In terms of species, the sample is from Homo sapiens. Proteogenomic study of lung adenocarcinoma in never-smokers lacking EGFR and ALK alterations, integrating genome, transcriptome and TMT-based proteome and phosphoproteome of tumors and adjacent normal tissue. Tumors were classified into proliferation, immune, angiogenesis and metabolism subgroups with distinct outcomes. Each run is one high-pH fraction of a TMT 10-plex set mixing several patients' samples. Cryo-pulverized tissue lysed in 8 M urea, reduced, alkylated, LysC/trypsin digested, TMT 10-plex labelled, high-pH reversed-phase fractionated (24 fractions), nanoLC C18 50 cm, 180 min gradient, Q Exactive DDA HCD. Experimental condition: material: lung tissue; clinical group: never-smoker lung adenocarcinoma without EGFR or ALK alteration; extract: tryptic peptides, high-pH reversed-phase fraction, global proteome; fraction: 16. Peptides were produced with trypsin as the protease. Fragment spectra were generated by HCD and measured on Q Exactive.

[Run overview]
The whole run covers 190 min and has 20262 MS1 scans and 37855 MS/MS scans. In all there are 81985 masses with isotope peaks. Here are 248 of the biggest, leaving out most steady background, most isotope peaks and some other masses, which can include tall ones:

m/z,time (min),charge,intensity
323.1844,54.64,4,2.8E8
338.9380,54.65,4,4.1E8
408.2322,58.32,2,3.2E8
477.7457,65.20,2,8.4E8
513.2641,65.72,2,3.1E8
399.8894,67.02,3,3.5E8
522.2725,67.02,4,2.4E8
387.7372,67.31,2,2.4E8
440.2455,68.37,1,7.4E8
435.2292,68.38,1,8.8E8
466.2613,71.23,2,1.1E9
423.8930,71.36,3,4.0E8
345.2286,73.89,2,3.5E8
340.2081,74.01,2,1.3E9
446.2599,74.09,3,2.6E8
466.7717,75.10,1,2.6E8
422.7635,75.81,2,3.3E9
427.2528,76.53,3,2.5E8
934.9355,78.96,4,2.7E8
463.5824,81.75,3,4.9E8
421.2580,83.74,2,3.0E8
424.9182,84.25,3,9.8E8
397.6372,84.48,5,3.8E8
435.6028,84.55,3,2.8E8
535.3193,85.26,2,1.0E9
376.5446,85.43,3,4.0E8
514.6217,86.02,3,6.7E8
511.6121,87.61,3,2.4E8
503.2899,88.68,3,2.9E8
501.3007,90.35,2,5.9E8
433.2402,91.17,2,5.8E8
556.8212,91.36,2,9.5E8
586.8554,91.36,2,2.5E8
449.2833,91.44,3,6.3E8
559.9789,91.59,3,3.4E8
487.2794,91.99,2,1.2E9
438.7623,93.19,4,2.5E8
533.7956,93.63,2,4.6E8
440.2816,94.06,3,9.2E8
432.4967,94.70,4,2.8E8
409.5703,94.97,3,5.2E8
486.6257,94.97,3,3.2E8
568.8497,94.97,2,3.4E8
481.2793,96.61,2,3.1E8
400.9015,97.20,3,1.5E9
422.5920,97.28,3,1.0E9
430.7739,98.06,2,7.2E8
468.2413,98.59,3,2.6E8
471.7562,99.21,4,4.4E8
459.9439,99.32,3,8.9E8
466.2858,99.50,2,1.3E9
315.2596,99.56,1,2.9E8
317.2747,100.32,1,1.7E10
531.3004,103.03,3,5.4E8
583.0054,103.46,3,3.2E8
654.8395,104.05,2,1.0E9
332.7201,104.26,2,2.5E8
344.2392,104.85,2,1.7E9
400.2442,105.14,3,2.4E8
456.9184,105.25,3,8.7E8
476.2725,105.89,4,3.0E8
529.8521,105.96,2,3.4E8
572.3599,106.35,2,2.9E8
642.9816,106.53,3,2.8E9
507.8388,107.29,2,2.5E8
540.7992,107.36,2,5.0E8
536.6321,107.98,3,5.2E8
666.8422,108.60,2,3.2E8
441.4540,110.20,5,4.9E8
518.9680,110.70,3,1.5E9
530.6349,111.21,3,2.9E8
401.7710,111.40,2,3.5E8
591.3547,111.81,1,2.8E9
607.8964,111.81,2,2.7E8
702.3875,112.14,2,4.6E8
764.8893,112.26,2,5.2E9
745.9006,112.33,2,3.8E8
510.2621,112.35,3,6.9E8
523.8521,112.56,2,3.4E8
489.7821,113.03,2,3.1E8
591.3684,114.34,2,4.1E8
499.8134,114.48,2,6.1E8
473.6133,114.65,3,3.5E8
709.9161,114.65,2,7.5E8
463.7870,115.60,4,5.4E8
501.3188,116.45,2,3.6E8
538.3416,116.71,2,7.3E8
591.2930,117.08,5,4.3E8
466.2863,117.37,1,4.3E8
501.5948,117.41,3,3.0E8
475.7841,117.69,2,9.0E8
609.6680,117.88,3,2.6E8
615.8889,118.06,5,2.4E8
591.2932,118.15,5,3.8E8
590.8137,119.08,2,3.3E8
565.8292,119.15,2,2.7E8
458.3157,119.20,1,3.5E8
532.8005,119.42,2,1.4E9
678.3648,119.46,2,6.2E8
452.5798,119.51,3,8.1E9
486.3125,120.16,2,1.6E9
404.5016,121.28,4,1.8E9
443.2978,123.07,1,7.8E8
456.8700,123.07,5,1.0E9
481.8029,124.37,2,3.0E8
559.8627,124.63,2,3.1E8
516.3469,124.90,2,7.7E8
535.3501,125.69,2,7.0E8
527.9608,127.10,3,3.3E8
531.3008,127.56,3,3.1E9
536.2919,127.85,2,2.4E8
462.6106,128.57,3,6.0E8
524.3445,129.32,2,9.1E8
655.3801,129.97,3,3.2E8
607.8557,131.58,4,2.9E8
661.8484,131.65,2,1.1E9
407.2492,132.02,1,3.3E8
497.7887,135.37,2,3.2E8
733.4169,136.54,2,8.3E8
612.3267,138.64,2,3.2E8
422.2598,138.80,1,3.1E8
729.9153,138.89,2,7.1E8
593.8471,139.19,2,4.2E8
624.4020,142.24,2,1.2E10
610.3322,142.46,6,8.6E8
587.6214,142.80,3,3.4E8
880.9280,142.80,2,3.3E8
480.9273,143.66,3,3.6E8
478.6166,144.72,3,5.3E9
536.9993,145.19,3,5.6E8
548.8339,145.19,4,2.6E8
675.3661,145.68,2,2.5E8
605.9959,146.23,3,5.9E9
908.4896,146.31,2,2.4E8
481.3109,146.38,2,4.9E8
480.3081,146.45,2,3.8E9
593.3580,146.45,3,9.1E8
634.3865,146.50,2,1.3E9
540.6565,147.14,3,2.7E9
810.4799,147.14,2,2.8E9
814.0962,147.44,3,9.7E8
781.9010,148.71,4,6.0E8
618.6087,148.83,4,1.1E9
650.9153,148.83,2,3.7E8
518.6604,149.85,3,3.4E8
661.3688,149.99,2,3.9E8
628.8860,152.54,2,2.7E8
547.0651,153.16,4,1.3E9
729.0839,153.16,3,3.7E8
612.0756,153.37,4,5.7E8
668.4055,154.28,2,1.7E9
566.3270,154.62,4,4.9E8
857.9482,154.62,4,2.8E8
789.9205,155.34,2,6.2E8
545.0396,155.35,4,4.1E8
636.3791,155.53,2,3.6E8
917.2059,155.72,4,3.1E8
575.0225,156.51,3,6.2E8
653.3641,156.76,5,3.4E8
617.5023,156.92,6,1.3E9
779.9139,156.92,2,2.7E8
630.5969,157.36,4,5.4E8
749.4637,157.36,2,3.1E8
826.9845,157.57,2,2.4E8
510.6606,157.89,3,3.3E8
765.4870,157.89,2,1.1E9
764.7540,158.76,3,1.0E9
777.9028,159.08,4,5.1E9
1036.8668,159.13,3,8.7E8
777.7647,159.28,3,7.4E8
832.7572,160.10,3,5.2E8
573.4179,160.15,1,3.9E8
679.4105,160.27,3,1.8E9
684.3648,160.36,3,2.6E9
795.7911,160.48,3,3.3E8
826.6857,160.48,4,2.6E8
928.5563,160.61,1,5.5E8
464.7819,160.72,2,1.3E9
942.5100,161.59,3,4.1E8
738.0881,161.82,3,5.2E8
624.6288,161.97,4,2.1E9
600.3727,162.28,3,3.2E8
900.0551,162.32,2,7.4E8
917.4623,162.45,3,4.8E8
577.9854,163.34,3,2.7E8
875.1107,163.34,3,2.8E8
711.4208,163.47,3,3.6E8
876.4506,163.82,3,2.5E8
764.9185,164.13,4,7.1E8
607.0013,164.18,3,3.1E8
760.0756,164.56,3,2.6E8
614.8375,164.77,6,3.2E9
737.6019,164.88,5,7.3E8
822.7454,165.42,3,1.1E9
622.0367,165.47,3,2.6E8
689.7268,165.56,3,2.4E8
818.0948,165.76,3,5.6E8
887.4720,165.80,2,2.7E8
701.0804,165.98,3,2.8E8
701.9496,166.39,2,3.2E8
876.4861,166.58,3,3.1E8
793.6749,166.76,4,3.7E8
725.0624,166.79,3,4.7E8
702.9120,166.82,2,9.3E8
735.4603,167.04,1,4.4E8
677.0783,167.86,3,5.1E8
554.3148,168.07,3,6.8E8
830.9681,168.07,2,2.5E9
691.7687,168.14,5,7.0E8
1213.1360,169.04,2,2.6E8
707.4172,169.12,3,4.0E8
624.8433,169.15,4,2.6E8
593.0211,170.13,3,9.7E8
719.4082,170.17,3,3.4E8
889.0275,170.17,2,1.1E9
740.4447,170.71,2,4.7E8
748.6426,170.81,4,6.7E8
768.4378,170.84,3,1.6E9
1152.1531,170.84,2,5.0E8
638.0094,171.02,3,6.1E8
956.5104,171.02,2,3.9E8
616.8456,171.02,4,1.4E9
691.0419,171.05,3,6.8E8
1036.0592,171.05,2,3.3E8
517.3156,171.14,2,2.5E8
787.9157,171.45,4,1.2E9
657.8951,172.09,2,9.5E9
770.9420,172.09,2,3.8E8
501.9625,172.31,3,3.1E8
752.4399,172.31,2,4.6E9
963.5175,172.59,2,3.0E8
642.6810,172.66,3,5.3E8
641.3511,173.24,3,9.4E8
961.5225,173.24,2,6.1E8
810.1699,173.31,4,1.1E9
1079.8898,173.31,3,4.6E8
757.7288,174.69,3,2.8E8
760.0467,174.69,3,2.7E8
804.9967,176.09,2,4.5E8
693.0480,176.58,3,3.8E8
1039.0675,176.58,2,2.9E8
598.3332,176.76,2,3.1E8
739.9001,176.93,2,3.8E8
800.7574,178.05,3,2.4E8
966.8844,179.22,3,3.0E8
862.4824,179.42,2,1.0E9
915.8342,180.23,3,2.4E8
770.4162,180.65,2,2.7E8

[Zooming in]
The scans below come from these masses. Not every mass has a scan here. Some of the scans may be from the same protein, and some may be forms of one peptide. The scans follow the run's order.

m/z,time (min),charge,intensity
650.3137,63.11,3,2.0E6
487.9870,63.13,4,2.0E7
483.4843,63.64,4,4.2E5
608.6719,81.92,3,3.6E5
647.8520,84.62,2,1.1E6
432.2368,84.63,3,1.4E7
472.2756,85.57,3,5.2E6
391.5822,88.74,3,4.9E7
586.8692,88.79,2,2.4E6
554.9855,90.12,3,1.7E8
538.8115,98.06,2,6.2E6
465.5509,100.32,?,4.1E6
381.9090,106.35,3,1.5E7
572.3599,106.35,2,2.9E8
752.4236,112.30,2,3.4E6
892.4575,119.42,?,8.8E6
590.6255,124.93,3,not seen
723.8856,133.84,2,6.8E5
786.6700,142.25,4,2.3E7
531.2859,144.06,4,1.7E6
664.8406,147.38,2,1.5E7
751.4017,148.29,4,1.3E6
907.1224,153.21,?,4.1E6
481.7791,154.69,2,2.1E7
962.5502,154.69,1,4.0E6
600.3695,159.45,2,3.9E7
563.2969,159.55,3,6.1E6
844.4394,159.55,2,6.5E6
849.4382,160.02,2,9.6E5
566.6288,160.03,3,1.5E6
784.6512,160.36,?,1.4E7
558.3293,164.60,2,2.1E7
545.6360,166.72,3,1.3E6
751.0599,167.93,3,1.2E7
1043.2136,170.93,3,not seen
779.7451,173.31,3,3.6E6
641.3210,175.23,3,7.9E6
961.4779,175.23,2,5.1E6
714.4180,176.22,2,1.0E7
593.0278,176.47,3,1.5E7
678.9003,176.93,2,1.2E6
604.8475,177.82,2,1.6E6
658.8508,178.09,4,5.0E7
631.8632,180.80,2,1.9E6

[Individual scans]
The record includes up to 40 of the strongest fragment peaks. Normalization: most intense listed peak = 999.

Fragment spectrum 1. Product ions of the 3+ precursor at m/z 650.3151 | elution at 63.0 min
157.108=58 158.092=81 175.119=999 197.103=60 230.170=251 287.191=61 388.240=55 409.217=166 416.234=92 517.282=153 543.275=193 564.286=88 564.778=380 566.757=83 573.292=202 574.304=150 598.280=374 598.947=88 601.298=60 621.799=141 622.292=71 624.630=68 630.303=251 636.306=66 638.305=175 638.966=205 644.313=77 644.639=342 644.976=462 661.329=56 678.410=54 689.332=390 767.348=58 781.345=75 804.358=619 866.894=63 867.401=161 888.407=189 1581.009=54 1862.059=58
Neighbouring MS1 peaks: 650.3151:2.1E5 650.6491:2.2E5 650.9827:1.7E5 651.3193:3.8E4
Best candidate: [TMT6plex]-GETGDDGRDGVGSEGRR (almost certain, 99%)
From: Collagen alpha-3(VI) chain (COL6A3, P12111)
Matched peaks:
* 157.108 = y1-H2O
* 158.092 = y1-NH3
* 175.119 = y1
* 230.170 = cleaved tag
* 287.191 = b1
* 388.240 = y3
* 409.217 = y8 2+
* 416.234 = b2
* 517.282 = b3
* 564.286 = y11-H2O 2+
* 564.778 = y11-NH3 2+
* 566.757 = b9 2+
* 573.292 = y11 2+
* 574.304 = b4
* 621.799 = y12-H2O 2+
* 622.292 = y12-NH3 2+
* 644.313 = p-H2O 3+
* 644.639 = p-NH3 3+
* 644.976 = p-NH3 3+ 13C
* 689.332 = b5
* 767.348 = y15 2+
* 781.345 = b14 2+
* 804.358 = b6

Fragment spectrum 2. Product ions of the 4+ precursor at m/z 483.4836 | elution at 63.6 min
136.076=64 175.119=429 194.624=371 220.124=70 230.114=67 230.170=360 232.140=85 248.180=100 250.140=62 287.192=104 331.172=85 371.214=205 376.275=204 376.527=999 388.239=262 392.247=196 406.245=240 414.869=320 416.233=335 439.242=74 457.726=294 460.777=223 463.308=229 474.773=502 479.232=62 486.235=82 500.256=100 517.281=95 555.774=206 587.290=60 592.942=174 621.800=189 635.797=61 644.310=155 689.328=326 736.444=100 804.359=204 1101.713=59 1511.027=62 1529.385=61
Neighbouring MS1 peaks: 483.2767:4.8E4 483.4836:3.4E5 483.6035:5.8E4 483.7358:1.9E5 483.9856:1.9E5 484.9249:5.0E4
Relative to scan 1, this peptide measures about 18.02 Da lighter. Shared peaks include that scan's b1, b2, b3, b5, b6, y1 and y3.
Best candidate: [TMT6plex]-GETGDDGRD[Dehydrated]GVGSEGRR (highly likely, 85%)
From: Collagen alpha-3(VI) chain (COL6A3, P12111)
Matched peaks:
* 175.119 = y1
* 194.624 = y3 2+
* 230.170 = cleaved tag
* 250.140 = y4-H2O 2+
* 287.192 = b1
* 331.172 = y6 2+
* 371.214 = y3-NH3
* 376.527 = y11 3+
* 388.239 = y3
* 414.869 = y12 3+
* 416.233 = b2
* 457.726 = y9 2+
* 479.232 = p-NH3 4+
* 500.256 = y4-NH3
* 517.281 = b3
* 555.774 = y11-NH3 2+
* 587.290 = y5-NH3
* 621.800 = y12 2+
* 635.797 = b11 2+
* 644.310 = y6-NH3
* 689.328 = b5
* 804.359 = b6

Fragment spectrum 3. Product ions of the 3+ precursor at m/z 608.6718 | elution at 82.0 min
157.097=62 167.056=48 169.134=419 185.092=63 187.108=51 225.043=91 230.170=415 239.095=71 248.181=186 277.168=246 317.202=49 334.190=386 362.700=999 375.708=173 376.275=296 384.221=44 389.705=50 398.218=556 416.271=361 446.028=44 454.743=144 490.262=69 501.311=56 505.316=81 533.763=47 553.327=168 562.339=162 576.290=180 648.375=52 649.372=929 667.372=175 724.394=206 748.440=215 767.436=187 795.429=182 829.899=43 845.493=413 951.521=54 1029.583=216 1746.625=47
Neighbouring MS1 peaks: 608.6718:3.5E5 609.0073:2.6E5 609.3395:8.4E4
Best candidate: [TMT6plex]-SVHNGAP[Oxidation]APVSGEK[TMT6plex] (highly likely, 90%)
From: Collagen alpha-3(VI) chain (COL6A3, P12111)
Matched peaks:
* 157.097 = int. AP[Oxidation]-CO
* 185.092 = int. AP[Oxidation]
* 187.108 = int. VS
* 230.170 = cleaved tag
* 277.168 = b3 2+
* 317.202 = b1
* 334.190 = b4 2+
* 362.700 = b5 2+
* 376.275 = y1
* 389.705 = b6-NH3 2+
* 398.218 = b6 2+
* 416.271 = b2
* 454.743 = b7 2+
* 490.262 = b8 2+
* 505.316 = y2
* 553.327 = b3
* 562.339 = y3
* 649.372 = y4
* 667.372 = b4
* 724.394 = b5
* 748.440 = y5
* 767.436 = a6
* 795.429 = b6
* 845.493 = y6
* 1029.583 = y8

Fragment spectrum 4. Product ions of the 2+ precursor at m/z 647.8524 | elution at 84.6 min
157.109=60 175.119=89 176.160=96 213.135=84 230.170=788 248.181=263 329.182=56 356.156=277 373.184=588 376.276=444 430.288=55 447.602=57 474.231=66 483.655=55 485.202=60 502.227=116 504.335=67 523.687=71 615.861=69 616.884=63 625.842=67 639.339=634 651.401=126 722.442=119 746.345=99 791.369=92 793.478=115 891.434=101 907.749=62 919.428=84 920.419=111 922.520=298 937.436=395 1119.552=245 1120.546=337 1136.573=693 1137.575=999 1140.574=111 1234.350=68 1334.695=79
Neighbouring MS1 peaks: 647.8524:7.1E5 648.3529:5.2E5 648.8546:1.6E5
Best candidate: RTDEAAFQK[TMT6plex] (almost certain, 99%)
From: Protein S100-A4 (S100A4, P26447)
Matched peaks:
* 230.170 = cleaved tag
* 356.156 = b3-NH3
* 373.184 = b3
* 376.276 = y1
* 474.231 = a4
* 485.202 = b4-NH3
* 502.227 = b4
* 504.335 = y2
* 639.339 = p-NH3 2+
* 651.401 = y3
* 722.442 = y4
* 791.369 = b7
* 793.478 = y5
* 891.434 = a8
* 919.428 = b8
* 922.520 = y6

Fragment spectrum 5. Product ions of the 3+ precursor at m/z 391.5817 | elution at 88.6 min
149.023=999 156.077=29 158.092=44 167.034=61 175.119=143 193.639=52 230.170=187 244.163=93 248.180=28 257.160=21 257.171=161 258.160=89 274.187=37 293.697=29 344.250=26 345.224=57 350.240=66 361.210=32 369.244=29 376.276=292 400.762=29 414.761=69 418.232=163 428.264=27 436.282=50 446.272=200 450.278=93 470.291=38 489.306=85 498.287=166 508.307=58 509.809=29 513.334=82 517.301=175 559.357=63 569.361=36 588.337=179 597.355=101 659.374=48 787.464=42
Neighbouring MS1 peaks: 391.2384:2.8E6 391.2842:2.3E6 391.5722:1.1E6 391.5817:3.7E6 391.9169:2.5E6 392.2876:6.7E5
Best candidate: [TMT6plex]-REVITAVR (almost certain, 99%)
From: Collagen alpha-3(VI) chain (COL6A3, P12111)
Matched peaks:
* 158.092 = y1-NH3
* 175.119 = y1
* 193.639 = b1 2+
* 230.170 = cleaved tag
* 257.160 = y2-NH3
* 258.160 = b2 2+
* 274.187 = y2
* 345.224 = y3
* 414.761 = b5 2+
* 428.264 = y4-H2O
* 446.272 = y4
* 450.278 = b6 2+
* 498.287 = b2-NH3
* 559.357 = y5
* 597.355 = b3-NH3
* 787.464 = y7

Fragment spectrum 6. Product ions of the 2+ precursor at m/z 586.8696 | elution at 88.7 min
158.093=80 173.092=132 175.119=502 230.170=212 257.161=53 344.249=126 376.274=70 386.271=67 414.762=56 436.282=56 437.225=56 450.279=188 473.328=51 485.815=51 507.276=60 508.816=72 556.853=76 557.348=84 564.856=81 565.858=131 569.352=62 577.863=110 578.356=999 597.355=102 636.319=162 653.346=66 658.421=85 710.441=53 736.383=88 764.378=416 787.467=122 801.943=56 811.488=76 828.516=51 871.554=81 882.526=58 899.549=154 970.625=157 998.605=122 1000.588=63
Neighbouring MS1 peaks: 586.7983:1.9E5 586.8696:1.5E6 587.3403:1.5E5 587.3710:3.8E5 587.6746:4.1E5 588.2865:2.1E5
Same neutral mass as scan 5, in a different charge state and at about the same time. Shared peaks include that scan's b5 2+, b6 2+, y1 and y7.
Best candidate: [TMT6plex]-REVITAVR (almost certain, 99%)
From: Collagen alpha-3(VI) chain (COL6A3, P12111)
Matched peaks:
* 158.093 = y1-NH3
* 173.092 = int. TA
* 175.119 = y1
* 230.170 = cleaved tag
* 257.161 = y2-NH3
* 386.271 = b1
* 414.762 = b5 2+
* 450.279 = b6 2+
* 577.863 = p-H2O 2+
* 578.356 = p-NH3 2+
* 597.355 = b3-NH3
* 658.421 = y6
* 710.441 = b4-NH3
* 787.467 = y7
* 811.488 = b5-NH3
* 828.516 = b5
* 871.554 = a6
* 882.526 = b6-NH3
* 899.549 = b6

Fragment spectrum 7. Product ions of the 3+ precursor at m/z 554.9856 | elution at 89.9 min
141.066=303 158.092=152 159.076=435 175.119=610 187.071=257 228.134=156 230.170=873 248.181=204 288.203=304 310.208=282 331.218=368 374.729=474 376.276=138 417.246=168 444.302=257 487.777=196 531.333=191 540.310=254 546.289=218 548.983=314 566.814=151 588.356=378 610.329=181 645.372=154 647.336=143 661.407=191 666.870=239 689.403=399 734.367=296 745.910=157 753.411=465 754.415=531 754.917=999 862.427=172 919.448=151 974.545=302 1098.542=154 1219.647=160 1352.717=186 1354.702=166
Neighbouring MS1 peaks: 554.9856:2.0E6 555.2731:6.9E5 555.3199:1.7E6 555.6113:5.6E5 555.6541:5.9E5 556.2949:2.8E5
Best candidate: [TMT6plex]-TLSGTPEESK[TMT6plex]R (almost certain, 99%)
From: a variant or close relative of Collagen alpha-3(VI) chain (COL6A3, P12111)
Matched peaks:
* 158.092 = y1-NH3
* 175.119 = y1
* 230.170 = cleaved tag
* 310.208 = y3 2+
* 331.218 = b1
* 374.729 = y4 2+
* 444.302 = b2
* 487.777 = y6 2+
* 531.333 = b3
* 548.983 = p-H2O 3+
* 566.814 = y8 2+
* 588.356 = b4
* 610.329 = y9 2+
* 661.407 = a5
* 666.870 = y10 2+
* 689.403 = b5
* 974.545 = y6
* 1219.647 = y9

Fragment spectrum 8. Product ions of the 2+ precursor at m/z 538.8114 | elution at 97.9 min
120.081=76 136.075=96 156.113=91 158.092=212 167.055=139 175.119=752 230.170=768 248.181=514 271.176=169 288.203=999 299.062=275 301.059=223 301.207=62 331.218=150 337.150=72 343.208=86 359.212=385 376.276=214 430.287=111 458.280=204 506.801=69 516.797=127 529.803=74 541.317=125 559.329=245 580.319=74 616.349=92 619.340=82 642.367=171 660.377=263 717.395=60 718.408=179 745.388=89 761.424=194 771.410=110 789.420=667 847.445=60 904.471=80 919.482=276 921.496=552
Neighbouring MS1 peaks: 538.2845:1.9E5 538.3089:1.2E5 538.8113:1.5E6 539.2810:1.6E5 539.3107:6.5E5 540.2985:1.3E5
Best candidate: [TMT6plex]-EVTTEIR (almost certain, 99%)
From: Collagen alpha-3(VI) chain (COL6A3, P12111)
Matched peaks:
* 158.092 = y1-NH3
* 175.119 = y1
* 230.170 = cleaved tag
* 271.176 = y2-NH3
* 288.203 = y2
* 331.218 = a1
* 359.212 = b1
* 430.287 = a2
* 458.280 = b2
* 529.803 = p-H2O 2+
* 541.317 = b3-H2O
* 559.329 = b3
* 619.340 = y5
* 642.367 = b4-H2O
* 660.377 = b4
* 718.408 = y6
* 761.424 = a5
* 771.410 = b5-H2O
* 789.420 = b5

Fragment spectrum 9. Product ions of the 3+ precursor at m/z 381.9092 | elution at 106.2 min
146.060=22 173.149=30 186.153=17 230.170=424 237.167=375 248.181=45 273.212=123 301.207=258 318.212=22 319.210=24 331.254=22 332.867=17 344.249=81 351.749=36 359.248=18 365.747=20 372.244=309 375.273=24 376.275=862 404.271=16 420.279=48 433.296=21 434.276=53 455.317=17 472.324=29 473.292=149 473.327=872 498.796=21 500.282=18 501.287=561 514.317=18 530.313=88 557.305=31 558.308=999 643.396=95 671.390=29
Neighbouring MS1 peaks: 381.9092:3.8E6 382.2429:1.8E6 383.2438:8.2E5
Best candidate: [TMT6plex]-AAEGIPK[TMT6plex] (almost certain, 99%)
From: Collagen alpha-3(VI) chain (COL6A3, P12111)
Matched peaks:
* 230.170 = cleaved tag
* 237.167 = y2 2+
* 273.212 = a1
* 301.207 = b1
* 344.249 = a2
* 359.248 = y1-NH3
* 372.244 = b2
* 376.275 = y1
* 455.317 = y2-H2O
* 473.292 = a3
* 473.327 = y2
* 501.287 = b3
* 530.313 = a4
* 558.308 = b4
* 643.396 = a5
* 671.390 = b5

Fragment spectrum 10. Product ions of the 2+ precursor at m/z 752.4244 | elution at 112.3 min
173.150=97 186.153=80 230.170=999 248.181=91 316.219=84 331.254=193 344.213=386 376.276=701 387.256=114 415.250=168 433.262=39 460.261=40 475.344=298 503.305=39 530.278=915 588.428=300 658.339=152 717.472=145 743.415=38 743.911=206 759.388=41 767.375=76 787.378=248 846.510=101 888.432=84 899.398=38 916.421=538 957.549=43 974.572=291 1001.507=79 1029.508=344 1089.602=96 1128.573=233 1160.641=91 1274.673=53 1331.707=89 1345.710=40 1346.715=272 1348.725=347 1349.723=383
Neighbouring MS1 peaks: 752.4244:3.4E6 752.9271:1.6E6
Best candidate: [TMT6plex]-NADQEELVK[TMT6plex] (almost certain, 99%)
From: Collagen alpha-3(VI) chain (COL6A3, P12111)
Matched peaks:
* 230.170 = cleaved tag
* 316.219 = a1
* 344.213 = b1
* 376.276 = y1
* 387.256 = a2
* 415.250 = b2
* 475.344 = y2
* 530.278 = b3
* 588.428 = y3
* 658.339 = b4
* 717.472 = y4
* 743.415 = p-H2O 2+
* 743.911 = p-NH3 2+
* 759.388 = a5
* 787.378 = b5
* 846.510 = y5
* 888.432 = a6
* 899.398 = b6-NH3
* 916.421 = b6
* 957.549 = y6-NH3
* 974.572 = y6
* 1001.507 = a7
* 1029.508 = b7
* 1089.602 = y7
* 1128.573 = b8
* 1160.641 = y8

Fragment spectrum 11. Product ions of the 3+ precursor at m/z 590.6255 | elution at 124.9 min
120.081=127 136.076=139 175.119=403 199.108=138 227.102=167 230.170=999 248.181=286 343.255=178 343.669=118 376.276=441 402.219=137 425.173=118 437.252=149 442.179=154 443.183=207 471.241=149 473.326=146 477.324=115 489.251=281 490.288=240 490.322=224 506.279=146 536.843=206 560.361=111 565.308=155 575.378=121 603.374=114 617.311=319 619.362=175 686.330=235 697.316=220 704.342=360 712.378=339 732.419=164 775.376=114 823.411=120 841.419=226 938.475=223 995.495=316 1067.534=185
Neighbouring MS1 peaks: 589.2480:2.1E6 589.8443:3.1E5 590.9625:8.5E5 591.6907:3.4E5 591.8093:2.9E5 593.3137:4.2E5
Best candidate: [TMT6plex]-DGSQSAGPEFQYVR (almost certain, 99%)
From: Collagen alpha-3(VI) chain (COL6A3, P12111)
Matched peaks:
* 120.081 = F immonium
* 136.076 = Y immonium
* 175.119 = y1
* 199.108 = int. PE-CO
* 227.102 = int. PE
* 230.170 = cleaved tag
* 402.219 = b2
* 437.252 = y3
* 471.241 = b3-H2O
* 489.251 = b3
* 565.308 = y4
* 617.311 = b4
* 686.330 = b5-H2O
* 704.342 = b5
* 712.378 = y5
* 775.376 = b6
* 823.411 = y6-H2O
* 841.419 = y6
* 938.475 = y7
* 995.495 = y8

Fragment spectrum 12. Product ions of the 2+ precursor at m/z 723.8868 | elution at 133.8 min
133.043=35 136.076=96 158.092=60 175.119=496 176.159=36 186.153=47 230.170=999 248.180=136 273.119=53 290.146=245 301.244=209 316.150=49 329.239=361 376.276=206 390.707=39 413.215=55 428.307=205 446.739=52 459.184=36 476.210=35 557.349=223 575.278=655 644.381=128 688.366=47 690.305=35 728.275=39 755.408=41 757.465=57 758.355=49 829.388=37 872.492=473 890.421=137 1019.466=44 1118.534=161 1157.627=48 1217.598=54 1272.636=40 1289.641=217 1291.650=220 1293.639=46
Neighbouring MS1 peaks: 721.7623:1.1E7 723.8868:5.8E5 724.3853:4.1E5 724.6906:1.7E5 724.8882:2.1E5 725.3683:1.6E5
Best candidate: [TMT6plex]-VVESLDVGQ[Deamidated]DR (almost certain, 98%)
From: Collagen alpha-3(VI) chain (COL6A3, P12111)
Matched peaks:
* 158.092 = y1-NH3
* 175.119 = y1
* 230.170 = cleaved tag
* 273.119 = y2-NH3
* 290.146 = y2
* 301.244 = a1
* 316.150 = int. VES
* 329.239 = b1
* 428.307 = b2
* 459.184 = y4-NH3
* 476.210 = y4
* 557.349 = b3
* 575.278 = y5
* 644.381 = b4
* 690.305 = y6
* 757.465 = b5
* 872.492 = b6
* 890.421 = y8
* 1019.466 = y9
* 1118.534 = y10
* 1157.627 = b9

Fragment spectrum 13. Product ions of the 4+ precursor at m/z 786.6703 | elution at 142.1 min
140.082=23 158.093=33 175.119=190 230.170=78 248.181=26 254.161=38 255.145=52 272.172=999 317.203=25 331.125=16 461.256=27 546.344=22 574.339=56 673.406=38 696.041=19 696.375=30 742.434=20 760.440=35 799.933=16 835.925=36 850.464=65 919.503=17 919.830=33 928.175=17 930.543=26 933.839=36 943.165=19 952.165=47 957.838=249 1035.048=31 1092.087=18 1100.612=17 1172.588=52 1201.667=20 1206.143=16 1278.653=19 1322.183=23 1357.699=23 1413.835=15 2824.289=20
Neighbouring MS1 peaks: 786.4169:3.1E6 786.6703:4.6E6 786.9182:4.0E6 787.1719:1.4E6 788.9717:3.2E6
Best candidate: [TMT6plex]-SSGIVSLGVGDRNIDRTELQTITNDPR as its M+1 isotope (less likely, 35%); or [TMT6plex]-SSGIVSLGVGDRNIDRTELQTITN[Deamidated]DPR (less likely, 30%); or [TMT6plex]-SSGIVSLGVGDRNIDRTELQ[Deamidated]TITNDPR (less likely, 15%)
From: Collagen alpha-3(VI) chain (COL6A3, P12111), if the peptide is right
Matched peaks for the leading candidate:
* 158.093 = y1-NH3
* 175.119 = y1
* 230.170 = cleaved tag
* 254.161 = y2-H2O
* 255.145 = y2-NH3
* 272.172 = y2
* 317.203 = b1
* 331.125 = int. TND
* 461.256 = b3
* 546.344 = a4
* 574.339 = b4
* 673.406 = b5
* 696.041 = b18 3+
* 696.375 = b18 3+ 13C
* 742.434 = b6-H2O
* 760.440 = b6
* 850.464 = b15 2+
* 919.503 = b24 3+
* 919.830 = b24 3+ 13C
* 930.543 = b8
* 957.838 = b25 3+
* 1035.048 = b18-NH3 2+
* 1201.667 = b11
* 1206.143 = b21-NH3 2+

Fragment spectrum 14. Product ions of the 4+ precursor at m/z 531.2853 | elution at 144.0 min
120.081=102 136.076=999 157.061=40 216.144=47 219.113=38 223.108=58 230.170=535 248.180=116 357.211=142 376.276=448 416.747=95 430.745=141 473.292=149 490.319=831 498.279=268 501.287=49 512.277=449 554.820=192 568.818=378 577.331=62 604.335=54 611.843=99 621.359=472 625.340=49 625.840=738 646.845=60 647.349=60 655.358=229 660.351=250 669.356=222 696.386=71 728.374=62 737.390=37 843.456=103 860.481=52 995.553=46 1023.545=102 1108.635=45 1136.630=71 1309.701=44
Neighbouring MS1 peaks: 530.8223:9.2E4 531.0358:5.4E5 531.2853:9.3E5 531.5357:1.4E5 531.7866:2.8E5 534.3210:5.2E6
Best candidate: [TMT6plex]-TRPEFYLNSYMNK[TMT6plex] as its M+1 isotope (almost certain, 99%)
From: Collagen alpha-3(VI) chain (COL6A3, P12111)
Matched peaks:
* 120.081 = F immonium
* 136.076 = Y immonium
* 230.170 = cleaved tag
* 357.211 = b4 2+
* 376.276 = y1
* 430.745 = b5 2+
* 473.292 = y2-NH3
* 490.319 = y2
* 512.277 = b6 2+
* 568.818 = b7 2+
* 604.335 = y3-NH3
* 621.359 = y3
* 625.840 = b8 2+
* 660.351 = b9-H2O 2+
* 669.356 = b9 2+
* 696.386 = b4-NH3
* 843.456 = b5-NH3
* 860.481 = b5
* 995.553 = a6
* 1023.545 = b6
* 1108.635 = a7
* 1136.630 = b7

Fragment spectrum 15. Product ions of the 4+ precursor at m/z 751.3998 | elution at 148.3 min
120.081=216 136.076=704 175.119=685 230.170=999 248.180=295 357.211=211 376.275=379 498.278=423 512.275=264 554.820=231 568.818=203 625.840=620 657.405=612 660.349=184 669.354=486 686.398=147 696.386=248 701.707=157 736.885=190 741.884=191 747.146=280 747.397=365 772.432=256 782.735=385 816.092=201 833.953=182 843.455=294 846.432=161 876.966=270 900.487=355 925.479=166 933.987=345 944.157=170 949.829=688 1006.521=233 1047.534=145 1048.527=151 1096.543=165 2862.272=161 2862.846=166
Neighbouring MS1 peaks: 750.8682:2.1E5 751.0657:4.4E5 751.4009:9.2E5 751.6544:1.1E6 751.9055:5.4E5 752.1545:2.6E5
Best candidate: [TMT6plex]-TRPEFYLNSYMNK[TMT6plex]QDVVNAVR (almost certain, 99%)
From: Collagen alpha-3(VI) chain (COL6A3, P12111)
Matched peaks:
* 120.081 = F immonium
* 136.076 = Y immonium
* 175.119 = y1
* 230.170 = cleaved tag
* 357.211 = b4 2+
* 512.275 = b6 2+
* 568.818 = b7 2+
* 625.840 = b8 2+
* 657.405 = y6
* 660.349 = b9-H2O 2+
* 669.354 = b9 2+
* 686.398 = y10 2+
* 696.386 = b4-NH3
* 701.707 = b13 3+
* 741.884 = b10-H2O 2+
* 747.146 = p-NH3 4+
* 747.397 = p-NH3 4+ 13C
* 772.432 = y7
* 782.735 = b15 3+
* 843.455 = b5-NH3
* 876.966 = y13 2+
* 900.487 = y8
* 925.479 = y14-NH3 2+
* 933.987 = y14 2+
* 1006.521 = b6-NH3

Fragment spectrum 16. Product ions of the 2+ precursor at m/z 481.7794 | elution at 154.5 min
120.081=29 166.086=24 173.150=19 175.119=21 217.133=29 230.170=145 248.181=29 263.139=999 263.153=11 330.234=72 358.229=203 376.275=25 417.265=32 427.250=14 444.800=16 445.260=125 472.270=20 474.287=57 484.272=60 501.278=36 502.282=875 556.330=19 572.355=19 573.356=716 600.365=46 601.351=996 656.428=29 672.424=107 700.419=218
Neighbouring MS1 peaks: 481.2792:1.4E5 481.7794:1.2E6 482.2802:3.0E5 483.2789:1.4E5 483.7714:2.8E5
Best candidate: [TMT6plex]-QSGVVPF (almost certain, 99%)
From: Collagen alpha-3(VI) chain (COL6A3, P12111)
Matched peaks:
* 120.081 = F immonium
* 166.086 = y1
* 230.170 = cleaved tag
* 263.139 = y2
* 330.234 = a1
* 358.229 = b1
* 417.265 = a2
* 427.250 = b2-H2O
* 445.260 = b2
* 474.287 = a3
* 484.272 = b3-H2O
* 502.282 = b3
* 573.356 = a4
* 601.351 = b4
* 672.424 = a5
* 700.419 = b5

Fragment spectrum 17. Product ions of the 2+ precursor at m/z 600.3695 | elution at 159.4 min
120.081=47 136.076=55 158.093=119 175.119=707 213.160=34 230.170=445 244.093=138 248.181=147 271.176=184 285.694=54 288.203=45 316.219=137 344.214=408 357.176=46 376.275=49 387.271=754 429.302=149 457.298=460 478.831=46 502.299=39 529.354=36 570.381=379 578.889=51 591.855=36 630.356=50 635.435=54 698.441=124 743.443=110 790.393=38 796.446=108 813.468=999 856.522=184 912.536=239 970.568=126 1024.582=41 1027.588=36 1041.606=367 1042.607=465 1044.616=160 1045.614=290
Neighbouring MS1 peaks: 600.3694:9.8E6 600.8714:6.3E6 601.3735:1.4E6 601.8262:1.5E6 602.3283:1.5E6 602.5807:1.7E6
Best candidate: [TMT6plex]-NLLQDVLR (almost certain, 99%)
From: L-fucose kinase (FCSK, Q8N0W3)
Matched peaks:
* 158.093 = y1-NH3
* 175.119 = y1
* 213.160 = int. VL
* 230.170 = cleaved tag
* 244.093 = int. QD
* 271.176 = y2-NH3
* 288.203 = y2
* 316.219 = a1
* 344.214 = b1
* 357.176 = int. LQD
* 387.271 = y3
* 429.302 = a2
* 457.298 = b2
* 502.299 = y4
* 570.381 = b3
* 591.855 = p-NH3 2+
* 630.356 = y5
* 698.441 = b4
* 743.443 = y6
* 796.446 = b5-NH3
* 813.468 = b5
* 856.522 = y7
* 912.536 = b6

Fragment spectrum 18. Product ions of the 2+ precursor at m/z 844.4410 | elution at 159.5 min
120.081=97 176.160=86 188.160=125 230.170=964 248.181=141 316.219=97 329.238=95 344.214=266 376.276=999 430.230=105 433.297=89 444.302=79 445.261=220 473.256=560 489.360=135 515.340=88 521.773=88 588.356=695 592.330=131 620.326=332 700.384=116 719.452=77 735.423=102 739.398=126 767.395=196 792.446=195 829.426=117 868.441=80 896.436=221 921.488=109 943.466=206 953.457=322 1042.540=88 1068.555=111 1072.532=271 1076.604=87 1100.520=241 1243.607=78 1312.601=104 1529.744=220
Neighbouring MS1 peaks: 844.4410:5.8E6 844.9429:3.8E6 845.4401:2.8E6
Best candidate: [TMT6plex]-NEFFEGFPDK[TMT6plex] (almost certain, 99%)
From: Protein S100-A4 (S100A4, P26447)
Matched peaks:
* 120.081 = F immonium
* 230.170 = cleaved tag
* 316.219 = a1
* 344.214 = b1
* 376.276 = y1
* 445.261 = a2
* 473.256 = b2
* 588.356 = y3
* 592.330 = a3
* 620.326 = b3
* 735.423 = y4
* 739.398 = a4
* 767.395 = b4
* 792.446 = y5
* 868.441 = a5
* 896.436 = b5
* 921.488 = y6
* 953.457 = b6
* 1068.555 = y7
* 1072.532 = a7
* 1100.520 = b7
* 1312.601 = b9

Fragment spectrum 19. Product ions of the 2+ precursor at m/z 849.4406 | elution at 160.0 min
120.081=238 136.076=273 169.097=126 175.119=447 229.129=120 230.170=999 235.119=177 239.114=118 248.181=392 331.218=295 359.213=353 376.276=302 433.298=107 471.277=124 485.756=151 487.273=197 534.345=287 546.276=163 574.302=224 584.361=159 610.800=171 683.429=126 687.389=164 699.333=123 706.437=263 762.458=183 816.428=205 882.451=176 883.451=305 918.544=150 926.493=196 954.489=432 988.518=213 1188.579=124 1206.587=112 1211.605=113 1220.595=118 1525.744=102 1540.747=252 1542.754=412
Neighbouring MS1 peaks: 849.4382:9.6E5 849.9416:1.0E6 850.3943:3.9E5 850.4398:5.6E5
Best candidate: [TMT6plex]-Q[Deamidated]QSLETAMSFVAR (almost certain, 98%)
From: Collagen alpha-3(VI) chain (COL6A3, P12111)
Matched peaks:
* 120.081 = F immonium
* 175.119 = y1
* 229.129 = y2-NH3
* 230.170 = cleaved tag
* 331.218 = a1
* 359.213 = b1
* 487.273 = b2
* 574.302 = b3
* 687.389 = b4
* 816.428 = b5
* 882.451 = y8
* 988.518 = b7
* 1188.579 = b9-H2O
* 1206.587 = b9
* 1211.605 = y11

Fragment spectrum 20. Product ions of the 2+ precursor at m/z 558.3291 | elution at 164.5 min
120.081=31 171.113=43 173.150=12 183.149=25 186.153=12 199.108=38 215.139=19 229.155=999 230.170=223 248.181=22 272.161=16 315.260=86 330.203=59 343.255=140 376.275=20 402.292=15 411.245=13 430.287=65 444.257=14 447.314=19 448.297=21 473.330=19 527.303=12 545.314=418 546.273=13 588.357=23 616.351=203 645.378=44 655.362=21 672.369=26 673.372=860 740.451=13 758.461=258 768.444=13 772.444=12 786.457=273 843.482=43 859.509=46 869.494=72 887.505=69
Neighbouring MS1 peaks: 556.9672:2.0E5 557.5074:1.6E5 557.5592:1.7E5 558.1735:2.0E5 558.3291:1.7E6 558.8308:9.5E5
Best candidate: [TMT6plex]-LSDAGITPL (almost certain, 99%)
From: Collagen alpha-3(VI) chain (COL6A3, P12111)
Matched peaks:
* 171.113 = int. GI
* 199.108 = int. TP
* 215.139 = int. IT
* 229.155 = y2
* 230.170 = cleaved tag
* 272.161 = int. GIT
* 315.260 = a1
* 330.203 = y3
* 343.255 = b1
* 402.292 = a2
* 430.287 = b2
* 527.303 = b3-H2O
* 545.314 = b3
* 588.357 = a4
* 616.351 = b4
* 645.378 = a5
* 655.362 = b5-H2O
* 673.372 = b5
* 758.461 = a6
* 768.444 = b6-H2O
* 786.457 = b6
* 859.509 = a7
* 869.494 = b7-H2O
* 887.505 = b7

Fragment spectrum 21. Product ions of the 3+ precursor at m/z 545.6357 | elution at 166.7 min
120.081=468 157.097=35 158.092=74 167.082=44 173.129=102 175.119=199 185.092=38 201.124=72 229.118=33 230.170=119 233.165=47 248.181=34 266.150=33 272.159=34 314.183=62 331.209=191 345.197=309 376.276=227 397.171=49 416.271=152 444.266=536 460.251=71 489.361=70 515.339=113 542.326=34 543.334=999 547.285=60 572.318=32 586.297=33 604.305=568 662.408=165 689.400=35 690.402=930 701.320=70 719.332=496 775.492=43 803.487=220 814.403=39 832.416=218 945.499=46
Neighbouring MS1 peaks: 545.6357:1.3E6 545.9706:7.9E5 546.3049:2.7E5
Best candidate: [TMT6plex]-DVVFLLDGSEGVR (almost certain, 99%)
From: Collagen alpha-3(VI) chain (COL6A3, P12111)
Matched peaks:
* 120.081 = F immonium
* 157.097 = int. GV
* 158.092 = y1-NH3
* 175.119 = y1
* 201.124 = int. LD-CO
* 229.118 = int. LD
* 230.170 = cleaved tag
* 314.183 = y3-NH3
* 331.209 = y3
* 345.197 = b1
* 416.271 = a2
* 444.266 = b2
* 460.251 = y4
* 515.339 = a3
* 543.334 = b3
* 547.285 = y5
* 586.297 = y6-H2O
* 604.305 = y6
* 662.408 = a4
* 690.402 = b4
* 701.320 = y7-H2O
* 719.332 = y7
* 775.492 = a5
* 803.487 = b5
* 814.403 = y8-H2O
* 832.416 = y8
* 945.499 = y9

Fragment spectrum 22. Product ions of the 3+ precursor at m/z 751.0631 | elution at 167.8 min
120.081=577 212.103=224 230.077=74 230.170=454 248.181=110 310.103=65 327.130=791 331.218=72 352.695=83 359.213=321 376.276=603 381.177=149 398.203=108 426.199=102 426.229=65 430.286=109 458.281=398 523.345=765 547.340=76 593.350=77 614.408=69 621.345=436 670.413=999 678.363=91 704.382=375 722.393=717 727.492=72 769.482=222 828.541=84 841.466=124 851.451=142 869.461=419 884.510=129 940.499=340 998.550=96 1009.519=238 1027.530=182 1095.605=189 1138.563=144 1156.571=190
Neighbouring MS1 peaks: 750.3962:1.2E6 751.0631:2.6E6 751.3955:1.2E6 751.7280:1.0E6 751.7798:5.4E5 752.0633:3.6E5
Best candidate: [TMT6plex]-EVYTFASEPNDVFFK[TMT6plex] (almost certain, 99%)
From: Collagen alpha-3(VI) chain (COL6A3, P12111)
Matched peaks:
* 120.081 = F immonium
* 212.103 = int. PN
* 230.077 = int. ND
* 230.170 = cleaved tag
* 327.130 = int. PND
* 331.218 = a1
* 359.213 = b1
* 376.276 = y1
* 426.199 = int. PNDV
* 430.286 = a2
* 458.281 = b2
* 523.345 = y2
* 593.350 = a3
* 621.345 = b3
* 670.413 = y3
* 704.382 = b4-H2O
* 722.393 = b4
* 769.482 = y4
* 841.466 = a5
* 851.451 = b5-H2O
* 869.461 = b5
* 884.510 = y5
* 940.499 = b6
* 998.550 = y6
* 1009.519 = b7-H2O
* 1027.530 = b7
* 1095.605 = y7
* 1138.563 = b8-H2O
* 1156.571 = b8

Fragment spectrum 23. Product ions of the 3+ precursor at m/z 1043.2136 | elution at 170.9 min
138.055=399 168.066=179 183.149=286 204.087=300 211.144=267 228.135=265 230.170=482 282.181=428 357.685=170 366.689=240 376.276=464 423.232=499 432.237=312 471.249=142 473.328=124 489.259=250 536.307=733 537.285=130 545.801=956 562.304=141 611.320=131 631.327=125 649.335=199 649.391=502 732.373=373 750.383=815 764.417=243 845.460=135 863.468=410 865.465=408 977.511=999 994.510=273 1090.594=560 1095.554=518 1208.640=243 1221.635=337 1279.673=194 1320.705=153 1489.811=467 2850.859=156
Best candidate: [TMT6plex]-SASSSTINLMVSTEPLALTETDIC[Carbamidomethyl]K[TMT6plex] as its M+1 isotope (almost certain, 99%)
From: Collagen alpha-3(VI) chain (COL6A3, P12111)
Matched peaks:
* 183.149 = int. PL-CO
* 211.144 = int. PL
* 228.135 = int. IN
* 230.170 = cleaved tag
* 282.181 = int. PLA
* 376.276 = y1
* 536.307 = y2
* 562.304 = b4
* 631.327 = b5-H2O
* 649.335 = b5
* 649.391 = y3
* 732.373 = b6-H2O
* 750.383 = b6
* 764.417 = y4
* 845.460 = b7-H2O
* 863.468 = b7
* 865.465 = y5
* 977.511 = b8
* 994.510 = y6
* 1090.594 = b9
* 1095.554 = y7
* 1208.640 = y8
* 1221.635 = b10
* 1279.673 = y9
* 1320.705 = b11
* 1489.811 = y11

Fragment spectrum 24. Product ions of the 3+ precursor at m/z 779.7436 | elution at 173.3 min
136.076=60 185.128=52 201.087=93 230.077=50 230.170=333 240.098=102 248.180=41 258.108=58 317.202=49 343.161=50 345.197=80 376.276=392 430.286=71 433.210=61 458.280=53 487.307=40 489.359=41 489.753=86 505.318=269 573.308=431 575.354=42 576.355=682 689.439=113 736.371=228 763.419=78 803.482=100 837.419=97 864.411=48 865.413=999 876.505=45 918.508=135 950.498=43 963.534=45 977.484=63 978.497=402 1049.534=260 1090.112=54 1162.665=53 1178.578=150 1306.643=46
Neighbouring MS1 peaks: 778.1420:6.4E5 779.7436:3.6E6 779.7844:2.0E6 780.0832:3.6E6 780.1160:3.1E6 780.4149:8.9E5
Best candidate: [TMT6plex]-DLDYELAEQLDNIAEK[TMT6plex] (almost certain, 99%)
From: Collagen alpha-3(VI) chain (COL6A3, P12111)
Matched peaks:
* 136.076 = Y immonium
* 185.128 = int. LA
* 201.087 = int. AE
* 230.077 = int. DN
* 230.170 = cleaved tag
* 240.098 = int. EQ-H2O
* 258.108 = int. EQ
* 317.202 = a1
* 343.161 = int. LDN
* 345.197 = b1
* 376.276 = y1
* 430.286 = a2
* 458.280 = b2
* 487.307 = y2-H2O
* 505.318 = y2
* 573.308 = b3
* 576.355 = y3
* 689.439 = y4
* 736.371 = b4
* 803.482 = y5
* 837.419 = a5
* 865.413 = b5
* 918.508 = y6
* 950.498 = a6
* 978.497 = b6
* 1049.534 = b7
* 1178.578 = b8
* 1306.643 = b9

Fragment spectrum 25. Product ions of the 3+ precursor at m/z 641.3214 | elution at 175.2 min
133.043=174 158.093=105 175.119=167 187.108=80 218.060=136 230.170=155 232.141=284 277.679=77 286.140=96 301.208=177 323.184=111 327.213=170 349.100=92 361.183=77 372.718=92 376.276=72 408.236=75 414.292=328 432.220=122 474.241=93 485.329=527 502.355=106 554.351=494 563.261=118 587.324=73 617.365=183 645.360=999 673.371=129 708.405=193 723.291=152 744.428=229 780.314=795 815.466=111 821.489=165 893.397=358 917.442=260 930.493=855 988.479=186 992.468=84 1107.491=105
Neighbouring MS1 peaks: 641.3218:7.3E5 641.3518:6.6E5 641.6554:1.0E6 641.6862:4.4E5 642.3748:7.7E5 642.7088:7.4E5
Best candidate: [TMT6plex]-ALAC[Carbamidomethyl]VADVLGC[Carbamidomethyl]MAEGR (almost certain, 99%)
From: L-fucose kinase (FCSK, Q8N0W3)
Matched peaks:
* 133.043 = C(cam) immonium
* 158.093 = y1-NH3
* 175.119 = y1
* 218.060 = int. GC[Carbamidomethyl]
* 230.170 = cleaved tag
* 232.141 = y2
* 286.140 = int. VAD
* 301.208 = b1
* 349.100 = int. GC[Carbamidomethyl]M
* 361.183 = y3
* 414.292 = b2
* 432.220 = y4
* 485.329 = b3
* 563.261 = y5
* 617.365 = a4
* 645.360 = b4
* 723.291 = y6
* 744.428 = b5
* 780.314 = y7
* 815.466 = b6
* 893.397 = y8
* 930.493 = b7
* 992.468 = y9
* 1107.491 = y10

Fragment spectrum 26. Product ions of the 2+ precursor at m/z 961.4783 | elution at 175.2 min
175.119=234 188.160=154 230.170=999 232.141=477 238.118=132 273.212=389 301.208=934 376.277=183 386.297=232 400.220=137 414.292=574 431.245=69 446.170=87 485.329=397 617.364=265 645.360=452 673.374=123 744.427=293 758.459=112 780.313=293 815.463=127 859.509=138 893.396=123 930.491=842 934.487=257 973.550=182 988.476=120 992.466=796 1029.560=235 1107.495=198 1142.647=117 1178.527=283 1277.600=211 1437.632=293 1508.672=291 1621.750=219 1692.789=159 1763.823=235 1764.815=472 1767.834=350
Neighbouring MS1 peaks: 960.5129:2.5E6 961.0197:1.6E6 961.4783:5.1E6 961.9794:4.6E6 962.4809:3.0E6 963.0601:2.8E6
The same neutral mass as scan 25, in a different charge state and at about the same time. The peaks in common include that scan's b6, b7, y1, y2, y7, y8, y9 and y10.
Best candidate: [TMT6plex]-ALAC[Carbamidomethyl]VADVLGC[Carbamidomethyl]MAEGR (almost certain, 99%)
From: L-fucose kinase (FCSK, Q8N0W3)
Matched peaks:
* 175.119 = y1
* 230.170 = cleaved tag
* 232.141 = y2
* 273.212 = a1
* 301.208 = b1
* 386.297 = a2
* 414.292 = b2
* 446.170 = int. C[Carbamidomethyl]VAD
* 485.329 = b3
* 617.364 = a4
* 645.360 = b4
* 744.427 = b5
* 780.313 = y7
* 815.463 = b6
* 893.396 = y8
* 930.491 = b7
* 992.466 = y9
* 1029.560 = b8
* 1107.495 = y10
* 1142.647 = b9
* 1178.527 = y11
* 1277.600 = y12
* 1437.632 = y13
* 1508.672 = y14
* 1621.750 = y15

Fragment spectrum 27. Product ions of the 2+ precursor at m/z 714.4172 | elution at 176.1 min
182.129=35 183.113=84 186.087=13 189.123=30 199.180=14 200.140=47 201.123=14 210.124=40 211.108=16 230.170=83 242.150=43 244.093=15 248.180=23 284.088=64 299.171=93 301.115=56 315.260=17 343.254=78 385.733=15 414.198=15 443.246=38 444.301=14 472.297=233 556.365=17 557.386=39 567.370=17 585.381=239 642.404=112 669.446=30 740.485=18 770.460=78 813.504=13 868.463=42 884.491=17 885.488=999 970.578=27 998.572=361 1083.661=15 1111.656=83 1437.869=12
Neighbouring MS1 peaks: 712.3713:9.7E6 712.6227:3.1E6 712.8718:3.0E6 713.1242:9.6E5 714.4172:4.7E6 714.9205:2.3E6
Best candidate: [TMT6plex]-LEIGQDLIQVA (almost certain, 99%)
From: Collagen alpha-3(VI) chain (COL6A3, P12111)
Matched peaks:
* 186.087 = int. GQ
* 189.123 = y2
* 230.170 = cleaved tag
* 242.150 = int. IQ
* 244.093 = int. QD
* 299.171 = y3-H2O
* 301.115 = int. GQD
* 315.260 = a1
* 343.254 = b1
* 414.198 = int. IGQD
* 444.301 = a2
* 472.297 = b2
* 557.386 = a3
* 567.370 = b3-H2O
* 585.381 = b3
* 642.404 = b4
* 770.460 = b5
* 868.463 = b6-NH3
* 885.488 = b6
* 970.578 = a7
* 998.572 = b7
* 1083.661 = a8
* 1111.656 = b8

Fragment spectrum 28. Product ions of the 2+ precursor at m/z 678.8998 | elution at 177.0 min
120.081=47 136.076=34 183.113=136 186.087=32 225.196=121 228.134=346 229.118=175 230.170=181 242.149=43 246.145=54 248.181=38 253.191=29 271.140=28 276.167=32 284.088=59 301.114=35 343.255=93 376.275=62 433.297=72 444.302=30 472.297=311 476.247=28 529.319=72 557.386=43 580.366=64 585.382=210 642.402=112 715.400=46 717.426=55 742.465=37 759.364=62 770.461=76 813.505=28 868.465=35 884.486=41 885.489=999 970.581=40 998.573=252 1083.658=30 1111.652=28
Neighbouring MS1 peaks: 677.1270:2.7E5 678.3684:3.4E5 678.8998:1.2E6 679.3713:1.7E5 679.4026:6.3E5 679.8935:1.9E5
Relative to scan 27, the neutral mass is about 71.03 Da lighter. Recurring here: scan 27's b1, b2, b3, b4, b5, b6, b7 and b8.
Best candidate: [TMT6plex]-LEIGQDLIQV (almost certain, 99%)
From: Collagen alpha-3(VI) chain (COL6A3, P12111)
Matched peaks:
* 186.087 = int. GQ
* 228.134 = y2-H2O
* 229.118 = y2-NH3
* 230.170 = cleaved tag
* 242.149 = int. IQ
* 246.145 = y2
* 301.114 = int. GQD
* 343.255 = b1
* 444.302 = a2
* 472.297 = b2
* 557.386 = a3
* 585.382 = b3
* 642.402 = b4
* 715.400 = y6
* 742.465 = a5
* 770.461 = b5
* 868.465 = b6-NH3
* 885.489 = b6
* 970.581 = a7
* 998.573 = b7
* 1083.658 = a8
* 1111.652 = b8

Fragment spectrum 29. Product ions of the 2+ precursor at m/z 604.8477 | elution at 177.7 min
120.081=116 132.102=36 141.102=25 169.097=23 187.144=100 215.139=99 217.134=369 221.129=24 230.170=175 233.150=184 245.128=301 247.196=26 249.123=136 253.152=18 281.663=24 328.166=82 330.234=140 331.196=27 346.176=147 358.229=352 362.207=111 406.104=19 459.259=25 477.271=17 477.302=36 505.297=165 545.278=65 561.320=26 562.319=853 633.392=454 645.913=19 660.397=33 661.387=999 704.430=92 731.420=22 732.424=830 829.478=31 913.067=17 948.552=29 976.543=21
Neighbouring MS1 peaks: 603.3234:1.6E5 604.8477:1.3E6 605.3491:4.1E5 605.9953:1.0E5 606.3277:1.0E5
Best candidate: [TMT6plex]-QFGVAPFTI (almost certain, 99%)
From: Collagen alpha-3(VI) chain (COL6A3, P12111)
Matched peaks:
* 120.081 = F immonium
* 132.102 = y1
* 141.102 = int. AP-CO
* 169.097 = int. AP
* 215.139 = y2-H2O
* 217.134 = int. PF-CO
* 221.129 = int. FT-CO
* 230.170 = cleaved tag
* 233.150 = y2
* 245.128 = int. PF
* 249.123 = int. FT
* 328.166 = int. PFT-H2O
* 330.234 = a1
* 346.176 = int. PFT
* 358.229 = b1
* 362.207 = y3-H2O
* 459.259 = y4-H2O
* 477.271 = y4
* 477.302 = a2
* 505.297 = b2
* 562.319 = b3
* 633.392 = a4
* 661.387 = b4
* 704.430 = a5
* 732.424 = b5
* 829.478 = b6
* 948.552 = a7
* 976.543 = b7

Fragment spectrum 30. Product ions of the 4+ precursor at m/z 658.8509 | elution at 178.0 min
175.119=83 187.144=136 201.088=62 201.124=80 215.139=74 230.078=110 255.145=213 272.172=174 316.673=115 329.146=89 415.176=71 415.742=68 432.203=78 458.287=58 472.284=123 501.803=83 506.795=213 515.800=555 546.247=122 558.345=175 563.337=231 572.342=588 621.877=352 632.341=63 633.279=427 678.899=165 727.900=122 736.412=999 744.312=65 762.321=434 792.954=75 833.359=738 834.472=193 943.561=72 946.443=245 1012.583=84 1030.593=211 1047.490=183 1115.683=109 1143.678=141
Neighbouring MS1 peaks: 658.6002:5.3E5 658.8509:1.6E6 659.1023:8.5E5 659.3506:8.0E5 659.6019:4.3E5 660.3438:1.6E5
Best candidate: [TMT6plex]-MRDVVLSIVNDLTIAESNC[Carbamidomethyl]PR as its M+1 isotope (almost certain, 99%)
From: Collagen alpha-3(VI) chain (COL6A3, P12111)
Matched peaks:
* 175.119 = y1
* 187.144 = int. LT-CO
* 201.088 = int. AE
* 201.124 = int. LS
* 215.139 = int. LT
* 230.078 = int. ND
* 255.145 = y2-NH3
* 272.172 = y2
* 316.673 = b3 2+
* 329.146 = int. VND
* 415.176 = y3-NH3
* 415.742 = b5 2+
* 432.203 = y3
* 472.284 = b6 2+
* 506.795 = b7-H2O 2+
* 515.800 = b7 2+
* 546.247 = y4
* 563.337 = b8-H2O 2+
* 572.342 = b8 2+
* 621.877 = b9 2+
* 632.341 = b3
* 633.279 = y5
* 678.899 = b10 2+
* 727.900 = b11-NH3 2+
* 736.412 = b11 2+
* 744.312 = y6-H2O
* 762.321 = y6
* 792.954 = b12 2+
* 833.359 = y7
* 834.472 = b13-H2O 2+
* 943.561 = b6
* 946.443 = y8
* 1012.583 = b7-H2O
* 1030.593 = b7
* 1047.490 = y9
* 1115.683 = a8
* 1143.678 = b8

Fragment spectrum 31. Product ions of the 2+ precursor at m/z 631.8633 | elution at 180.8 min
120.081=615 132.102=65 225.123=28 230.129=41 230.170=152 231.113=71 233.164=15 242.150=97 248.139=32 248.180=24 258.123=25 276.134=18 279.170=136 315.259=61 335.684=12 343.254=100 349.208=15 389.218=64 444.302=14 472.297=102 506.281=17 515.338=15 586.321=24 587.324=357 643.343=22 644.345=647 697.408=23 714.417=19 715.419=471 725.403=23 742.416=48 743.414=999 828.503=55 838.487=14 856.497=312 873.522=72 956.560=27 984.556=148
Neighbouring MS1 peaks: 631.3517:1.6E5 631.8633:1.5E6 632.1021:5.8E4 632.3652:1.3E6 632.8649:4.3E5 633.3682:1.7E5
Best candidate: [TMT6plex]-IEDGVLQFL (almost certain, 99%)
From: Collagen alpha-3(VI) chain (COL6A3, P12111)
Matched peaks:
* 120.081 = F immonium
* 132.102 = y1
* 230.170 = cleaved tag
* 242.150 = int. LQ
* 248.139 = int. QF-CO
* 276.134 = int. QF
* 279.170 = y2
* 315.259 = a1
* 343.254 = b1
* 389.218 = y3-H2O
* 444.302 = a2
* 472.297 = b2
* 587.324 = b3
* 644.345 = b4
* 715.419 = a5
* 725.403 = b5-H2O
* 743.414 = b5
* 828.503 = a6
* 838.487 = b6-H2O
* 856.497 = b6
* 956.560 = a7
* 984.556 = b7

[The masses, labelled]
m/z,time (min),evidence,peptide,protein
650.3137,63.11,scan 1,[TMT6plex]-GETGDDGRDGVGSEGRR,COL6A3
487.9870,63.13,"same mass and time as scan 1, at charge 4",[TMT6plex]-GETGDDGRDGVGSEGRR,COL6A3
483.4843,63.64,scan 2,[TMT6plex]-GETGDDGRD[Dehydrated]GVGSEGRR,COL6A3
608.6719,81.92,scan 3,[TMT6plex]-SVHNGAP[Oxidation]APVSGEK[TMT6plex],COL6A3
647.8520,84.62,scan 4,RTDEAAFQK[TMT6plex],S100A4
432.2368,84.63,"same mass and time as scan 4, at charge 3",RTDEAAFQK[TMT6plex],S100A4
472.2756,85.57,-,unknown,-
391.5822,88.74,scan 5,[TMT6plex]-REVITAVR,COL6A3
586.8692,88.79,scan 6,[TMT6plex]-REVITAVR,COL6A3
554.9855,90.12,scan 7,[TMT6plex]-TLSGTPEESK[TMT6plex]R,a variant or close relative of COL6A3
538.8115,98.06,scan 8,[TMT6plex]-EVTTEIR,COL6A3
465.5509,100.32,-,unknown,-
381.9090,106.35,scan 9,[TMT6plex]-AAEGIPK[TMT6plex],COL6A3
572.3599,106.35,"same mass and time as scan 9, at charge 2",[TMT6plex]-AAEGIPK[TMT6plex],COL6A3
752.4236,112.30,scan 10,[TMT6plex]-NADQEELVK[TMT6plex],COL6A3
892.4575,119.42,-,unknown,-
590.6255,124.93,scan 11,[TMT6plex]-DGSQSAGPEFQYVR,COL6A3
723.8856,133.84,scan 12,[TMT6plex]-VVESLDVGQ[Deamidated]DR,COL6A3
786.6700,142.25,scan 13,[TMT6plex]-SSGIVSLGVGDRNIDRTELQTITNDPR as its M+1 isotope (only a guess),"COL6A3, if the peptide is right"
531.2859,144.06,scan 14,[TMT6plex]-TRPEFYLNSYMNK[TMT6plex] as its M+1 isotope,COL6A3
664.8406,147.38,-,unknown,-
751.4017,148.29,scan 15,[TMT6plex]-TRPEFYLNSYMNK[TMT6plex]QDVVNAVR,COL6A3
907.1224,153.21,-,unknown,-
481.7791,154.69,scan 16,[TMT6plex]-QSGVVPF,COL6A3
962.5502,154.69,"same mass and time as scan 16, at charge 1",[TMT6plex]-QSGVVPF,COL6A3
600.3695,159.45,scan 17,[TMT6plex]-NLLQDVLR,FCSK
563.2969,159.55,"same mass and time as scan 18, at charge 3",[TMT6plex]-NEFFEGFPDK[TMT6plex],S100A4
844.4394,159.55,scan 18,[TMT6plex]-NEFFEGFPDK[TMT6plex],S100A4
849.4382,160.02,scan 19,[TMT6plex]-Q[Deamidated]QSLETAMSFVAR,COL6A3
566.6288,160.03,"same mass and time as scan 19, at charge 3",[TMT6plex]-Q[Deamidated]QSLETAMSFVAR,COL6A3
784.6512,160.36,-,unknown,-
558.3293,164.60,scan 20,[TMT6plex]-LSDAGITPL,COL6A3
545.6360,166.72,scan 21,[TMT6plex]-DVVFLLDGSEGVR,COL6A3
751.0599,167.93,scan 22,[TMT6plex]-EVYTFASEPNDVFFK[TMT6plex],COL6A3
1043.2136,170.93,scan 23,[TMT6plex]-SASSSTINLMVSTEPLALTETDIC[Carbamidomethyl]K[TMT6plex] as its M+1 isotope,COL6A3
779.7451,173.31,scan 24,[TMT6plex]-DLDYELAEQLDNIAEK[TMT6plex],COL6A3
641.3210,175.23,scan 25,[TMT6plex]-ALAC[Carbamidomethyl]VADVLGC[Carbamidomethyl]MAEGR,FCSK
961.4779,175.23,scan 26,[TMT6plex]-ALAC[Carbamidomethyl]VADVLGC[Carbamidomethyl]MAEGR,FCSK
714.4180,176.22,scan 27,[TMT6plex]-LEIGQDLIQVA,COL6A3
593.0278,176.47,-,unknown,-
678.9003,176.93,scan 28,[TMT6plex]-LEIGQDLIQV,COL6A3
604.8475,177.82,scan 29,[TMT6plex]-QFGVAPFTI,COL6A3
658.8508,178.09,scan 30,[TMT6plex]-MRDVVLSIVNDLTIAESNC[Carbamidomethyl]PR as its M+1 isotope,COL6A3
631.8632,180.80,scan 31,[TMT6plex]-IEDGVLQFL,COL6A3

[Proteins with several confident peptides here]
- Scans 1, 2, 3, 5, 6, 7, 8, 9, 10, 11, 12, 14, 15, 16, 19, 20, 21, 22, 23, 24, 27, 28, 29, 30 and 31: 23 peptides of Collagen alpha-3(VI) chain (COL6A3, P12111) or of its close relatives. Scan 13 may belong here too.
- Scans 4 and 18: 2 peptides of Protein S100-A4 (S100A4, P26447). These scans cover residues 49-57 and 87-96 of its 101 residues.
- Scans 17, 25 and 26: 2 peptides of L-fucose kinase (FCSK, Q8N0W3). These scans cover residues 606-621 and 940-947 of its 1084 residues.